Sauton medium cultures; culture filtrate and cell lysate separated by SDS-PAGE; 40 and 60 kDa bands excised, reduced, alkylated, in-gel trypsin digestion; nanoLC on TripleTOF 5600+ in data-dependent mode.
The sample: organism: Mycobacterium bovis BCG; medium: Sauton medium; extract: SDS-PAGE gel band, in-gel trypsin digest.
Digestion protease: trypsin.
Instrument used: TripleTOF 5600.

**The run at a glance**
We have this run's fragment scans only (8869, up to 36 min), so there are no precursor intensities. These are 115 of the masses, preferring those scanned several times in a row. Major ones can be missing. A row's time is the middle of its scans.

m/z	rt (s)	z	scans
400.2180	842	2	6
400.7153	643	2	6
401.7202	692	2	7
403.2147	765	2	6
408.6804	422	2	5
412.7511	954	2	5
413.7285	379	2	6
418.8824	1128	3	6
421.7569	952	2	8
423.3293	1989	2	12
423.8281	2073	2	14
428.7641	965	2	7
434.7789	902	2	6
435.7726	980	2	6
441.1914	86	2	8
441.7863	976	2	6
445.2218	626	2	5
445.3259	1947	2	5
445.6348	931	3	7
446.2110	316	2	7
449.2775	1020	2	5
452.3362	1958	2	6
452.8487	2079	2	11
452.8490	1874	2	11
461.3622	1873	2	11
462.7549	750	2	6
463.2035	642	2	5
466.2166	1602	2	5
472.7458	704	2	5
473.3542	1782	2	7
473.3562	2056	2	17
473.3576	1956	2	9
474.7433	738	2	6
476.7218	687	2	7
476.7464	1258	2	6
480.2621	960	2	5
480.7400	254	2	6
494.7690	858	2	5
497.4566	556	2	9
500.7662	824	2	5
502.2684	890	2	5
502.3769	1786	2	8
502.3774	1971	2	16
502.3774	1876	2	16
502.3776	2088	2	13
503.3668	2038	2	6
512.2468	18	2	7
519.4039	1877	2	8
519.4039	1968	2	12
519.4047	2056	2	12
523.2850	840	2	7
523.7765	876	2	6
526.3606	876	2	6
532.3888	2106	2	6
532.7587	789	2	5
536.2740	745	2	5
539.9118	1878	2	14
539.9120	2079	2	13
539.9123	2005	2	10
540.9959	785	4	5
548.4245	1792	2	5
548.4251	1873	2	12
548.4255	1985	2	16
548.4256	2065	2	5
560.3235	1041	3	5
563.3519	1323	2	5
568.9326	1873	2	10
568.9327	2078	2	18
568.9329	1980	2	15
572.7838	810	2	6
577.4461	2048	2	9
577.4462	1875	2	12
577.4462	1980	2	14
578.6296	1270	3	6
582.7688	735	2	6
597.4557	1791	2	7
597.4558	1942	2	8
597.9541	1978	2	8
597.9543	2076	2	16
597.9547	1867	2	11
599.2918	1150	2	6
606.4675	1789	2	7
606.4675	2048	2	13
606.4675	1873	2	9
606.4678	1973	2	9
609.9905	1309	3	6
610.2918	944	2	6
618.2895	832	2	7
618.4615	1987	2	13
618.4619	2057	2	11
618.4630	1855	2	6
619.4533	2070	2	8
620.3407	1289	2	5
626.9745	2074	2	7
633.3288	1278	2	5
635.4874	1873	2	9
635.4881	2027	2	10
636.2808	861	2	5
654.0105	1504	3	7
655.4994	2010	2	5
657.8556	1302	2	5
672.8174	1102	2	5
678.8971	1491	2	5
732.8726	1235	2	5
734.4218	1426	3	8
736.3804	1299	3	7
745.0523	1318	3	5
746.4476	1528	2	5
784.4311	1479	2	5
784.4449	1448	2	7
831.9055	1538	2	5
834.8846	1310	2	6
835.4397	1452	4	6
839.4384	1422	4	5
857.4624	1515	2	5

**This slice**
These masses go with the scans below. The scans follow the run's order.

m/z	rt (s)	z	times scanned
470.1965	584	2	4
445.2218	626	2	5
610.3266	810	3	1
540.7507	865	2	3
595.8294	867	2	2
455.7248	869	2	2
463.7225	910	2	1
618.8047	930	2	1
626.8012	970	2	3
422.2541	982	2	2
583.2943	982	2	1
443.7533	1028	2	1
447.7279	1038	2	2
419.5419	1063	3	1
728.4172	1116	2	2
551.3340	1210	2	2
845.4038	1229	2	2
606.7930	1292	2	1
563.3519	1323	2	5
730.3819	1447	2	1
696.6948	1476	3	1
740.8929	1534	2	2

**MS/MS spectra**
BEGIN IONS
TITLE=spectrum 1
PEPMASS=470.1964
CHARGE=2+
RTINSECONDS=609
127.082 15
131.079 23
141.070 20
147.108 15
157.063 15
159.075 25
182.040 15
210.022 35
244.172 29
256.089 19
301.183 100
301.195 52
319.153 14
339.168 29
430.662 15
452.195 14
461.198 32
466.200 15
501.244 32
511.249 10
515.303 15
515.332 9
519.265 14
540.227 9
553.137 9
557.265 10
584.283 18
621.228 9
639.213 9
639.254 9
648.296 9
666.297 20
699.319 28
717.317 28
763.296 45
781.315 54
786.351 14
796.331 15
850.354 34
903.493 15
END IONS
Best match: ASDM(+15.99)W(+31.99)GPK
Probability correct: 90%
Lower-ranked matches: none
Peak annotations:
mz,ion
301.183,y3
781.315,y6
763.296,y6-H2O
850.354,y7-H2O
501.244,y4-H2O
461.198,parent-H2O++
717.317,y6-CH4SO
159.075,b2
666.297,y5
256.089,b3-H2O
519.265,y4
639.213,b5

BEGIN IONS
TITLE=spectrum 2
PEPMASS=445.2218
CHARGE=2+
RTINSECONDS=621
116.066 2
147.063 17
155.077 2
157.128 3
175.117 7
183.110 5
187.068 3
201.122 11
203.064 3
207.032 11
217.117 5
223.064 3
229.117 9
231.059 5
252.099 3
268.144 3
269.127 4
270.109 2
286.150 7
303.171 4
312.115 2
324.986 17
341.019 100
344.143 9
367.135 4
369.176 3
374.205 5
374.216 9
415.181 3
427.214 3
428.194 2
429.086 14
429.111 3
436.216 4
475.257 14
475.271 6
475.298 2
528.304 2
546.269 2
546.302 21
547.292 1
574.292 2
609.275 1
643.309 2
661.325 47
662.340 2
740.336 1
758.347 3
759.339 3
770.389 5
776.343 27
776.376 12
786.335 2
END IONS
Best match: LDDATAQR
Probability correct: 99%
Lower-ranked matches: none
Peak annotations:
mz,ion
661.325,y6
776.343,y7
546.302,y5
475.257,y4
201.122,a2
374.216,y3
229.117,b2
344.143,b3
286.150,y2-NH3
175.117,y1
436.216,parent-H2O++
303.171,y2
415.181,b4
758.347,y7-H2O
759.339,y7-NH3
643.309,y6-H2O

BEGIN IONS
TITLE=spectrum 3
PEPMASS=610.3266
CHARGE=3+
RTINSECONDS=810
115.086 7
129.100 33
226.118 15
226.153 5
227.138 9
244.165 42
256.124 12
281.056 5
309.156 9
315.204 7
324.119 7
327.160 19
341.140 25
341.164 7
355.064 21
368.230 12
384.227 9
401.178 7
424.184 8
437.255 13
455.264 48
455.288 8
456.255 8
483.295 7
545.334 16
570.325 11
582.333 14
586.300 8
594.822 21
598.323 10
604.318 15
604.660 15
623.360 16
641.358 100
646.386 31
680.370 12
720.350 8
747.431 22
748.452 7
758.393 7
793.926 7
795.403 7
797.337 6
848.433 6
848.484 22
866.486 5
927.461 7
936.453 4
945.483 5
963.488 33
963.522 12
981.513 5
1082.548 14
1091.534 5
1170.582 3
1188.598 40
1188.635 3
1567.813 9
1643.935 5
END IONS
Best match: SVKPASAPQDTTTSTIPK
Probability correct: 99%
Lower-ranked matches: none
Peak annotations:
mz,ion
641.358,b7
244.165,y2
1188.598,y11
963.488,y9
646.386,y6
848.484,y8
747.431,y7
545.334,y5
623.360,b7-H2O
226.118,int. PQ
604.660,parent-NH3+++
604.318,parent-H2O+++
1082.548,b11
570.325,b6
384.227,int. KPAS
227.138,y2-NH3
1567.813,b16-H2O
586.300,y11-NH3++
315.204,b3
483.295,b5
866.486,b9
945.483,y9-H2O
981.513,b10
1170.582,y11-H2O

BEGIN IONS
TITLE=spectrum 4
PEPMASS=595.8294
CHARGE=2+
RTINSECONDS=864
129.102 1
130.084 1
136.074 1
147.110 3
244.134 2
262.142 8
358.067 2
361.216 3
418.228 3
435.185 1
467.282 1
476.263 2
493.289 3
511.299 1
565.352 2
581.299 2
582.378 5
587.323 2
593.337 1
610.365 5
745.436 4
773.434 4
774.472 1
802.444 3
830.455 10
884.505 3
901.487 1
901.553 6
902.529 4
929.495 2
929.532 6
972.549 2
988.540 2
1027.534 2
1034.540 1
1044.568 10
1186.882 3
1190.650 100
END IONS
Best match: RGPVTVYGVDK
Probability correct: 99%
Lower-ranked matches: none
Peak annotations:
mz,ion
1190.650,parent
830.455,b8
262.142,y2
929.532,b9
610.365,b6
773.434,b7
745.436,a7
147.110,y1
493.289,b5-H2O
418.228,y4
244.134,y2-H2O
581.299,y5
587.323,parent-NH3++
1027.534,b10-NH3
129.102,y1-H2O
136.074,Y immonium
435.185,int. YGVD
1034.540,y10
511.299,b5
593.337,b6-NH3

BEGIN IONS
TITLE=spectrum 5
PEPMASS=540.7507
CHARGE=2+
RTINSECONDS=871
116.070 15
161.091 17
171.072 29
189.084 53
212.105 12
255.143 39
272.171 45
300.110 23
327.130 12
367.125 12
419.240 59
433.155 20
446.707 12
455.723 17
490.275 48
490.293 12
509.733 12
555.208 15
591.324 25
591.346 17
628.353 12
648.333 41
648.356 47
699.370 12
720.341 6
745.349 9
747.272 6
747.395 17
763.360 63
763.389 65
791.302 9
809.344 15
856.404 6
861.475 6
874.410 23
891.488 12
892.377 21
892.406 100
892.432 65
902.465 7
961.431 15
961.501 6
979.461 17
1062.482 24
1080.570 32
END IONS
Best match: TSEDGTAFPR
Probability correct: 99%
Lower-ranked matches: none
Peak annotations:
mz,ion
892.406,y8
763.360,y7
419.240,y3
189.084,b2
490.275,y4
648.356,y6
272.171,y2
255.143,y2-NH3
591.324,y5
874.410,y8-H2O
433.155,b4
161.091,a2
979.461,y9
809.344,b8
961.431,y9-H2O
446.707,y8++
745.349,y7-H2O

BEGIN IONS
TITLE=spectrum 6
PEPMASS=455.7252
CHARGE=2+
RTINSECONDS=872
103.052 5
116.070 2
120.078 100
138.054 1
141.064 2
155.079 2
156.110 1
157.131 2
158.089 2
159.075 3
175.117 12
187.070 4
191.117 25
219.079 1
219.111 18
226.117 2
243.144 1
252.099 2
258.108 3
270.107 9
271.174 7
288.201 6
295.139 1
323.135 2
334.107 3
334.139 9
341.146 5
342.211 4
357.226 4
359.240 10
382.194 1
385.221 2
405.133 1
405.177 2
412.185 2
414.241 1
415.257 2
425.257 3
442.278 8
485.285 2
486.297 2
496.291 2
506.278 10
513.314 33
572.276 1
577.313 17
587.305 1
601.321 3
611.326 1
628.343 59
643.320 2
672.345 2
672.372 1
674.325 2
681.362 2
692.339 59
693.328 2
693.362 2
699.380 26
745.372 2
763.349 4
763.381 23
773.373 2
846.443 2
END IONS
Best match: FADAM(+15.99)AIR
Probability correct: 99%
Lower-ranked matches: none
Peak annotations:
mz,ion
120.078,F immonium
628.343,y6-CH4SO
692.339,y6
513.314,y5-CH4SO
699.380,y7-CH4SO
191.117,a2
763.381,y7
219.111,b2
577.313,y5
175.117,y1
506.278,y4
359.240,y3
334.139,b3
442.278,y4-CH4SO
271.174,y2-NH3
288.201,y2
187.070,int. AD
342.211,y3-NH3
258.108,int. ADA
159.075,int. AD-CO
334.107,int. DAM(+15.99)
158.089,y1-NH3
745.372,y7-H2O
405.177,b4
674.325,y6-H2O
219.079,int. AM(+15.99)
382.194,y7++

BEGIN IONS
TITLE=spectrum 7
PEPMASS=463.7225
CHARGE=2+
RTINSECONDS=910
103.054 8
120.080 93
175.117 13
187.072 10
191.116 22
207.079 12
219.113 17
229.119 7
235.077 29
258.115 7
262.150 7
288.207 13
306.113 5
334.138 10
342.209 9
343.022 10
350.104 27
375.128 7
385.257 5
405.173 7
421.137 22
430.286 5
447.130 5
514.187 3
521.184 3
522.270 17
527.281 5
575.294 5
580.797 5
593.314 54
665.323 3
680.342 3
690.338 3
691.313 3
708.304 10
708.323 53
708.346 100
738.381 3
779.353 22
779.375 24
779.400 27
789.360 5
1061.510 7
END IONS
Against scan 6, this peptide measures about 15.99 Da heavier. Shared peaks include that scan's b2, b3, b4, y1 and y2. Shifted by that mass: scan 6's y4 to 522.270, y5 to 593.314, y6 to 708.346, y7 to 779.375.
Best match: FADAM(+31.99)AIR
Probability correct: 90%
Lower-ranked matches: none
Peak annotations:
mz,ion
708.346,y6
120.080,F immonium
593.314,y5
235.077,int. AM(+31.99)
350.104,int. DAM(+31.99)
779.375,y7
191.116,a2
421.137,int. ADAM(+31.99)
219.113,b2
522.270,y4
288.207,y2
175.117,y1
207.079,int. AM(+31.99)-CO
334.138,b3
187.072,int. AD
342.209,y3-NH3
405.173,b4
306.113,int. AM(+31.99)A
691.313,y6-NH3

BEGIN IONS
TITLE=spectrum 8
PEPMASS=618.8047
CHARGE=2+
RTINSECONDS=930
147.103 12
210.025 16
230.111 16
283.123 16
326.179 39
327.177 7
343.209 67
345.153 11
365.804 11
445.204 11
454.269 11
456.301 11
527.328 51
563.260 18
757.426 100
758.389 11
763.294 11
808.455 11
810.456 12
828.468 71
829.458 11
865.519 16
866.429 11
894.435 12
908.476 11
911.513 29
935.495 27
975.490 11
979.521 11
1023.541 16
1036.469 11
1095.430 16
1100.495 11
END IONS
Best match: FNM(+15.99)ATEALPAR
Probability correct: 99%
Lower-ranked matches: none
Peak annotations:
mz,ion
757.426,y7
828.468,y8
343.209,y3
527.328,y5
326.179,y3-NH3
810.456,y8-H2O
456.301,y4
763.294,b7-H2O
975.490,y9

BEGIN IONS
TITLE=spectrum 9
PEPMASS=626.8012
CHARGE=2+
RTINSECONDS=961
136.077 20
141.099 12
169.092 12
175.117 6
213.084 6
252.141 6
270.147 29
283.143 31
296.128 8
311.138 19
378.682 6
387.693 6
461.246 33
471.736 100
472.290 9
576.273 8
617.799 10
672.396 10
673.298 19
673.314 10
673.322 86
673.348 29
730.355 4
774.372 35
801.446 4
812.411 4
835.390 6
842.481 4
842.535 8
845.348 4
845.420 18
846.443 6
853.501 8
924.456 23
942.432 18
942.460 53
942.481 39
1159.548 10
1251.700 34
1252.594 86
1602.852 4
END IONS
Best match: YFPATPDSAAGR
Probability correct: 99%
Lower-ranked matches: none
Peak annotations:
mz,ion
471.736,y10++
1252.594,parent
673.322,y7
942.460,y10
774.372,y8
461.246,y5
283.143,a2
924.456,y10-H2O
136.077,Y immonium
311.138,b2
845.420,y9
617.799,parent-H2O++
576.273,y6
175.117,y1
378.682,y8-H2O++
387.693,y8++

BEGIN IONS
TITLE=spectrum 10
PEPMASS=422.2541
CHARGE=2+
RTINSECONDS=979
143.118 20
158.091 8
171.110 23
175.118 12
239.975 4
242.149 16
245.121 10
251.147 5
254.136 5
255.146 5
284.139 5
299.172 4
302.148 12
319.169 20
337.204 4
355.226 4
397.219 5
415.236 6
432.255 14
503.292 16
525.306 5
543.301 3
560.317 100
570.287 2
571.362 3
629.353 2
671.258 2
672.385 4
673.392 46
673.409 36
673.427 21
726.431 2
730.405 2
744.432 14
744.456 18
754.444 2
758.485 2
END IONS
Best match: VALGALGSR
Probability correct: 99%
Lower-ranked matches: none
Peak annotations:
mz,ion
560.317,y6
673.392,y7
171.110,b2
143.118,a2
319.169,y3
242.149,int. ALG
503.292,y5
432.255,y4
744.432,y8
175.118,y1
302.148,y3-NH3
245.121,y2-NH3
158.091,y1-NH3
415.236,y4-NH3
299.172,int. GALG
337.204,y7++
726.431,y8-H2O

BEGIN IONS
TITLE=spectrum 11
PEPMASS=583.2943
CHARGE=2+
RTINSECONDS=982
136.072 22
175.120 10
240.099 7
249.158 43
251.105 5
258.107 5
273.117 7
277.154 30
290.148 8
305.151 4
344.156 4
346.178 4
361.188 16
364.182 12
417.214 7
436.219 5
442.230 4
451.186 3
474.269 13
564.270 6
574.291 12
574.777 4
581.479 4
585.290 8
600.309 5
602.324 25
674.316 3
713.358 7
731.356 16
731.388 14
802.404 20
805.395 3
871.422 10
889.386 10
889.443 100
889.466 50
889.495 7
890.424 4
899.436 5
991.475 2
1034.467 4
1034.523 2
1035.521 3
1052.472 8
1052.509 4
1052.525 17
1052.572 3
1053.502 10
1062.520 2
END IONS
Best match: IYSAEQLADR
Probability correct: 99%
Lower-ranked matches: none
Peak annotations:
mz,ion
889.443,y8
249.158,a2
277.154,b2
602.324,y5
802.404,y7
361.188,y3
731.356,y6
474.269,y4
364.182,b3
574.291,parent-H2O++
871.422,y8-H2O
175.120,y1
290.148,y2
585.290,y5-NH3
240.099,int. EQ-H2O
417.214,b4-H2O
713.358,y6-H2O
273.117,y2-NH3
564.270,b5
251.105,int. YS
436.219,y8-H2O++
258.107,int. EQ
442.230,int. AEQL
574.777,parent-NH3++
1052.509,y9
344.156,y3-NH3
346.178,b3-H2O
451.186,int. YSAE
674.316,b6-H2O
805.395,b7
991.475,b9

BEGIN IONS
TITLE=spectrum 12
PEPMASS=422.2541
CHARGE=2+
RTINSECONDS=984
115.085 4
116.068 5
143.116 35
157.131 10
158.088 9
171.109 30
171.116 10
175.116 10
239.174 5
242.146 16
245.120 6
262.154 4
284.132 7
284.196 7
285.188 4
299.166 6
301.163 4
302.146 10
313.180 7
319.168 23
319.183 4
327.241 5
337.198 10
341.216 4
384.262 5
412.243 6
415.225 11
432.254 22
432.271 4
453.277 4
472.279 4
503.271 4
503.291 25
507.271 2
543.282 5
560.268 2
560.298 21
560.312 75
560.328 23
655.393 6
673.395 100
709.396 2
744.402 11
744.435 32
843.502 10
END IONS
The same precursor as scan 10 and at about the same time. Shared peaks include that scan's y1, y3, y4, y5, y6, y7, y7++ and y8.
Best match: VALGALGSR
Probability correct: 99%
Lower-ranked matches: none
Peak annotations:
mz,ion
673.395,y7
560.312,y6
143.116,a2
744.435,y8
171.109,b2
503.291,y5
319.168,y3
432.254,y4
415.225,y4-NH3
843.502,parent
302.146,y3-NH3
175.116,y1
337.198,y7++
284.196,b3
245.120,y2-NH3
655.393,y7-H2O
543.282,y6-NH3
341.216,b4
301.163,y3-H2O

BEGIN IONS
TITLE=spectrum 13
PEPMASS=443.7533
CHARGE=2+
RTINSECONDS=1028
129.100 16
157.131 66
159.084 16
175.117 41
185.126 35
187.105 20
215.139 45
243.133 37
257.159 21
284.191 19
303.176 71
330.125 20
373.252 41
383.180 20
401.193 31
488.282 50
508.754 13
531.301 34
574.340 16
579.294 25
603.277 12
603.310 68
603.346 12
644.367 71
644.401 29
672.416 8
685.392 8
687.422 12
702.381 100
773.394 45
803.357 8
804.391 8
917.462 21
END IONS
Best match: ALVDDVVR
Probability correct: 99%
Lower-ranked matches: none
Peak annotations:
mz,ion
702.381,y6
603.310,y5
157.131,a2
488.282,y4
373.252,y3
175.117,y1
185.126,b2
257.159,y2-NH3
330.125,int. VDD
284.191,b3

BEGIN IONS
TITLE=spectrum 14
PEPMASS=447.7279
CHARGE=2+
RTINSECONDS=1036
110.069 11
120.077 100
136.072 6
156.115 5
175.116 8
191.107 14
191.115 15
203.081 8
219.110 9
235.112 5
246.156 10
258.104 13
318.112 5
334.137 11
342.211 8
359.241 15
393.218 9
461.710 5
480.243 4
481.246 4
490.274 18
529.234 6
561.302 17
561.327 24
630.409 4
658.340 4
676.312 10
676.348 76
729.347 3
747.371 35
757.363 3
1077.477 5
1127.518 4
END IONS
Compared with scan 6, the neutral mass is about 15.99 Da lighter. Shared peaks include scan 6's b2, b3, y1 and y3. Shifted by that mass: scan 6's y4 to 490.274, y5 to 561.327, y6 to 676.348, y7 to 747.371.
Best match: FADAMAIR
Probability correct: 99%
Lower-ranked matches: none
Peak annotations:
mz,ion
120.077,F immonium
676.348,y6
747.371,y7
561.327,y5
490.274,y4
191.115,a2
359.241,y3
258.104,int. ADA
334.137,b3
219.110,b2
175.116,y1
203.081,int. AM
342.211,y3-NH3
658.340,y6-H2O

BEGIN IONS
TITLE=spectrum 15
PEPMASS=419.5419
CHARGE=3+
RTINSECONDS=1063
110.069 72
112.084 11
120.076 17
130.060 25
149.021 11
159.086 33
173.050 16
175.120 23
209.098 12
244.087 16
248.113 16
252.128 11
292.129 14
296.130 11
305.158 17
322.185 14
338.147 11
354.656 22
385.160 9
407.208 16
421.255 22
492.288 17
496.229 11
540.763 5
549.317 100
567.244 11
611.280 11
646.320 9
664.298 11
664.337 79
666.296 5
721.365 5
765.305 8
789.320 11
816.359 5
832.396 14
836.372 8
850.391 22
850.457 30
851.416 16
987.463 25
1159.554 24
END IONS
Best match: PTAHWDGAVFR
Probability correct: 99%
Lower-ranked matches: none
Peak annotations:
mz,ion
549.317,y5
664.337,y6
110.069,H immonium
987.463,y8
1159.554,y10
175.120,y1
421.255,y3
354.656,b6++
492.288,y4
305.158,y2-NH3
407.208,b4
832.396,y7-H2O
322.185,y2
252.128,b3-H2O
496.229,int. TAHW
646.320,y6-H2O
836.372,b8

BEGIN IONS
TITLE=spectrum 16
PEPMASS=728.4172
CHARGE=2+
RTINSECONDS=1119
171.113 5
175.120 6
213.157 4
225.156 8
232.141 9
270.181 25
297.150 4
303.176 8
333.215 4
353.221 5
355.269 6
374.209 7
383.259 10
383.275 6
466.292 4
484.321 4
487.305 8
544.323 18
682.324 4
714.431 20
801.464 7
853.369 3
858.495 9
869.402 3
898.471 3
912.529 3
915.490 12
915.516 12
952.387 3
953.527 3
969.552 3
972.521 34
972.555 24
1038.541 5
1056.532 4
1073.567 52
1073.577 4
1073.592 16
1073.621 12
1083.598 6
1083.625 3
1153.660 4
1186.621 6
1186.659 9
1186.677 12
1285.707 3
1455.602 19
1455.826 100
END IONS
Best match: VAVITGGGSGIGLAAGR
Probability correct: 99%
Lower-ranked matches: none
Peak annotations:
mz,ion
1455.826,parent
1073.567,y13
972.521,y12
270.181,b3
714.431,y8
544.323,y6
915.490,y11
383.259,b4
1186.659,y14
232.141,y2
858.495,y10
487.305,y5
303.176,y3
374.209,y4
801.464,y9
175.120,y1
355.269,a4
171.113,b2
1153.660,b14
484.321,b5
1056.532,y13-NH3
912.529,b11
969.552,b12
898.471,y11-NH3
1285.707,y15

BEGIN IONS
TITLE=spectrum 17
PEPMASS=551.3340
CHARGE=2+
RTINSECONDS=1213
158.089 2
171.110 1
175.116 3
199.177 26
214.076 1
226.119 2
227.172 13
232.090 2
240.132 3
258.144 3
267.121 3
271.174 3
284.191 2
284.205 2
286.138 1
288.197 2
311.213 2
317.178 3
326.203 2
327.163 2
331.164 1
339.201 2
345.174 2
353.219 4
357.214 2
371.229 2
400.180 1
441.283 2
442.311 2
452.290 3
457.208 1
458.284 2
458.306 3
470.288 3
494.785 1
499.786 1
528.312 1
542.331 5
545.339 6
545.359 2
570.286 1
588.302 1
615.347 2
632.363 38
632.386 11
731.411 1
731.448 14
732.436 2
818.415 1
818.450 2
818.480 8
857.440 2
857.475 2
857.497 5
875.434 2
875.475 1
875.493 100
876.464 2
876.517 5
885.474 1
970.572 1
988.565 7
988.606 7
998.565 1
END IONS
Best match: LLGSVSSGLLR
Probability correct: 99%
Lower-ranked matches: none
Peak annotations:
mz,ion
875.493,y9
632.363,y6
199.177,a2
731.448,y7
227.172,b2
818.480,y8
988.565,y10
545.339,y5
542.331,parent-H2O++
353.219,b4-H2O
470.288,b5
452.290,b5-H2O
175.116,y1
458.306,y4
271.174,y2-NH3
371.229,b4
857.475,y9-H2O
441.283,y4-NH3
284.191,b3
615.347,y6-NH3
288.197,y2
158.089,y1-NH3
357.214,y7-H2O++
345.174,int. SSGL
232.090,int. SSG
494.785,y10++
171.110,int. LG
528.312,y5-NH3
970.572,y10-H2O

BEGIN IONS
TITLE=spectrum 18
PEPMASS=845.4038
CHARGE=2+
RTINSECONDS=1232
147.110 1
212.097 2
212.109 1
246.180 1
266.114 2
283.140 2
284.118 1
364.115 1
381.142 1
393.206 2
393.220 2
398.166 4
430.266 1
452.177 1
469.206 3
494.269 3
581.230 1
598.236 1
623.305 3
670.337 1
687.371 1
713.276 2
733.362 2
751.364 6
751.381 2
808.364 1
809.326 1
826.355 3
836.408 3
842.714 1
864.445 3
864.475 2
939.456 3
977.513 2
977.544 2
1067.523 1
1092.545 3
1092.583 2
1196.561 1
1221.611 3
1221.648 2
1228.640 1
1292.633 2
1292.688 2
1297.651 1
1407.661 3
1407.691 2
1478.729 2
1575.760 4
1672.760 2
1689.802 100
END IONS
Best match: NPADAEDLLQETM(+15.99)VK
Probability correct: 99%
Lower-ranked matches: none
Peak annotations:
mz,ion
1689.802,parent
751.364,y6
398.166,b4
1575.760,y14
864.445,y7
469.206,b5
623.305,y5
939.456,b9
1407.661,y12
826.355,b8
494.269,y4
1092.545,y9
836.408,parent-H2O++
1221.611,y10
266.114,b3-NH3
1478.729,y13
283.140,b3
393.220,y3
1292.633,y11
733.362,y6-H2O
977.544,y8
713.276,b7
246.180,y2
381.142,b4-NH3
452.177,b5-NH3
581.230,b6-NH3
1228.640,y11-CH4SO
430.266,y4-CH4SO
1196.561,b11
147.110,y1
598.236,b6
687.371,y6-CH4SO
809.326,b8-NH3

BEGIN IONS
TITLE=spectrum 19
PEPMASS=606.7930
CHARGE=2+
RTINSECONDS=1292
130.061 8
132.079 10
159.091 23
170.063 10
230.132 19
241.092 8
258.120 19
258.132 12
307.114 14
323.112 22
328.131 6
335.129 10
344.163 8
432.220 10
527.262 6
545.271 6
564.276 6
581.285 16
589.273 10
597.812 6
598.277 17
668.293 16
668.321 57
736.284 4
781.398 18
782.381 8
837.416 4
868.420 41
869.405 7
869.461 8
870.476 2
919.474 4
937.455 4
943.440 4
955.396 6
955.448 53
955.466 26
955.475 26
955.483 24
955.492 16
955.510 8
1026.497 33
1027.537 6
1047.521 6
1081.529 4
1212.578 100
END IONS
Best match: WASSISGYWR
Probability correct: 99%
Lower-ranked matches: none
Peak annotations:
mz,ion
1212.578,parent
668.321,y5
868.420,y7
1026.497,y9
955.466,y8
159.091,W immonium
230.132,a2
258.120,b2
781.398,y6
598.277,parent-NH3++
581.285,y4
527.262,b5-H2O
545.271,b5
937.455,y8-H2O

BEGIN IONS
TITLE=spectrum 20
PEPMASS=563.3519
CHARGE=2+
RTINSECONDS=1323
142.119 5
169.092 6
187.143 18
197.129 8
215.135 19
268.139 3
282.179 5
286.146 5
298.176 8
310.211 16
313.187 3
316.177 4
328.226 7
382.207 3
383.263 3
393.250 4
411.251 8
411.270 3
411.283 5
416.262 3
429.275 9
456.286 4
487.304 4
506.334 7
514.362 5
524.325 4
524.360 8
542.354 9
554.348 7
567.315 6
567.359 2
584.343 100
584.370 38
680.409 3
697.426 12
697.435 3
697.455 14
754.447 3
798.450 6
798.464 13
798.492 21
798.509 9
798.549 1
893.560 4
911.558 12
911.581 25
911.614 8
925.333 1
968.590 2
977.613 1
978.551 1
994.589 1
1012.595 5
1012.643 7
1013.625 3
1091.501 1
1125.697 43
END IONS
Best match: ITLTLPAIQR
Probability correct: 99%
Lower-ranked matches: none
Peak annotations:
mz,ion
584.343,y5
1125.697,parent
798.492,y7
215.135,b2
187.143,a2
310.211,b3-H2O
911.558,y8
542.354,b5
429.275,b4
197.129,b2-H2O
554.348,parent-H2O++
328.226,b3
567.315,y5-NH3
282.179,int. LPA
286.146,y2-NH3
514.362,a5
1012.595,y9
893.560,y8-H2O
456.286,y8++
487.304,y4
416.262,y3
313.187,int. AIQ
697.435,y6
680.409,y6-NH3
994.589,y9-H2O

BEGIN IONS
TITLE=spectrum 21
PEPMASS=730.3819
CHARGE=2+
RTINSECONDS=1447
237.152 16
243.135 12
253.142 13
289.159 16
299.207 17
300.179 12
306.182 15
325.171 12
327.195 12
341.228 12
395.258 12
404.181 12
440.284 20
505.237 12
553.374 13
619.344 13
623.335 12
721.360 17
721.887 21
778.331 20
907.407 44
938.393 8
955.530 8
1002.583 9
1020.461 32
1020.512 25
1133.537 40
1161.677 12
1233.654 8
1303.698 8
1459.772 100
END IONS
Best match: GVAVLIEC(+57.02)LTDNR
Probability correct: 85%
Lower-ranked matches: none
Peak annotations:
mz,ion
907.407,y7
1020.461,y8
440.284,b5
289.159,y2
553.374,b6
404.181,y3
505.237,y4
955.530,b9

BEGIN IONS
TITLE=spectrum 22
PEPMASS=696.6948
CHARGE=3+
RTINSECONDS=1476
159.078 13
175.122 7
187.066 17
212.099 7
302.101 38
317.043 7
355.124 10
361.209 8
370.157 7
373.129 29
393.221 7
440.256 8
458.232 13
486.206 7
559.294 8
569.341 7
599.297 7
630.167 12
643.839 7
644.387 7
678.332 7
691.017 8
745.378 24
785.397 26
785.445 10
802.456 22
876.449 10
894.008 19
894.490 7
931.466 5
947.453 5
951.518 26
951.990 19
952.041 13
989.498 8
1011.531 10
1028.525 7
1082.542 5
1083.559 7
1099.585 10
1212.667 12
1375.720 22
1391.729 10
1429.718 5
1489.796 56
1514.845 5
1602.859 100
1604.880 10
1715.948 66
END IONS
Best match: DADALLNYLASRPEVIGDR
Probability correct: 99%
Lower-ranked matches: none
Peak annotations:
mz,ion
1602.859,y14
1715.948,y15
1489.796,y13
302.101,b3
373.129,b4
951.518,y17++
745.378,y13++
1375.720,y12
894.008,y16++
159.078,a2
1212.667,y11
1011.531,y9-NH3
355.124,b4-H2O
1099.585,y10
989.498,b9
691.017,parent-NH3+++
599.297,b6
175.122,y1
1082.542,y10-NH3

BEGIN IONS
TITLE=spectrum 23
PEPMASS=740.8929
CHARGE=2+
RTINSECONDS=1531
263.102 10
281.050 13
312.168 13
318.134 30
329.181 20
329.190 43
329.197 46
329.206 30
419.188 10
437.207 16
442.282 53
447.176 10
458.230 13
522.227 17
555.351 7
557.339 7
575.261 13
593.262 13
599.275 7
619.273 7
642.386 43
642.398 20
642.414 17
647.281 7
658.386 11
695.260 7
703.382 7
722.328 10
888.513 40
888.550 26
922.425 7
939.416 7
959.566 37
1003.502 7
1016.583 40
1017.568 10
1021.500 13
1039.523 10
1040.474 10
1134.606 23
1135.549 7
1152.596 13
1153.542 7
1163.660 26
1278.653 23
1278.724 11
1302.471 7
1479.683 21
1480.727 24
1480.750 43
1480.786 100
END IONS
Best match: TTDFGAFVSLLPGR
Probability correct: 99%
Lower-ranked matches: none
Peak annotations:
mz,ion
1480.786,parent
442.282,y4
329.190,y3
888.513,y8
1016.583,y10
959.566,y9
318.134,b3
1163.660,y11
642.398,y6
522.227,b5
312.168,y3-NH3
593.262,b6
1021.500,b10-H2O
1152.596,b11
722.328,b7-H2O
1039.523,b10
555.351,y5

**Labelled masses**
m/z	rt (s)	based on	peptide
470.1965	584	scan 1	ASDM(+15.99)W(+31.99)GPK
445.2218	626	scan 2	LDDATAQR
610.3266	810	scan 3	SVKPASAPQDTTTSTIPK
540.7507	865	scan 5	TSEDGTAFPR
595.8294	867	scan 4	RGPVTVYGVDK
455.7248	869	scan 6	FADAM(+15.99)AIR
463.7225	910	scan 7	FADAM(+31.99)AIR
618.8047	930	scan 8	FNM(+15.99)ATEALPAR
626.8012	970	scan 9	YFPATPDSAAGR
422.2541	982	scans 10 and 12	VALGALGSR
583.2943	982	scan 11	IYSAEQLADR
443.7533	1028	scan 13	ALVDDVVR
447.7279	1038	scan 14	FADAMAIR
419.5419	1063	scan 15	PTAHWDGAVFR
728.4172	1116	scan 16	VAVITGGGSGIGLAAGR
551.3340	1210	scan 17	LLGSVSSGLLR
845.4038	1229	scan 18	NPADAEDLLQETM(+15.99)VK
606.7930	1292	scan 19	WASSISGYWR
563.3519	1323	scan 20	ITLTLPAIQR
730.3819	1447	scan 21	GVAVLIEC(+57.02)LTDNR
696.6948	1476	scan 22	DADALLNYLASRPEVIGDR
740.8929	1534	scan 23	TTDFGAFVSLLPGR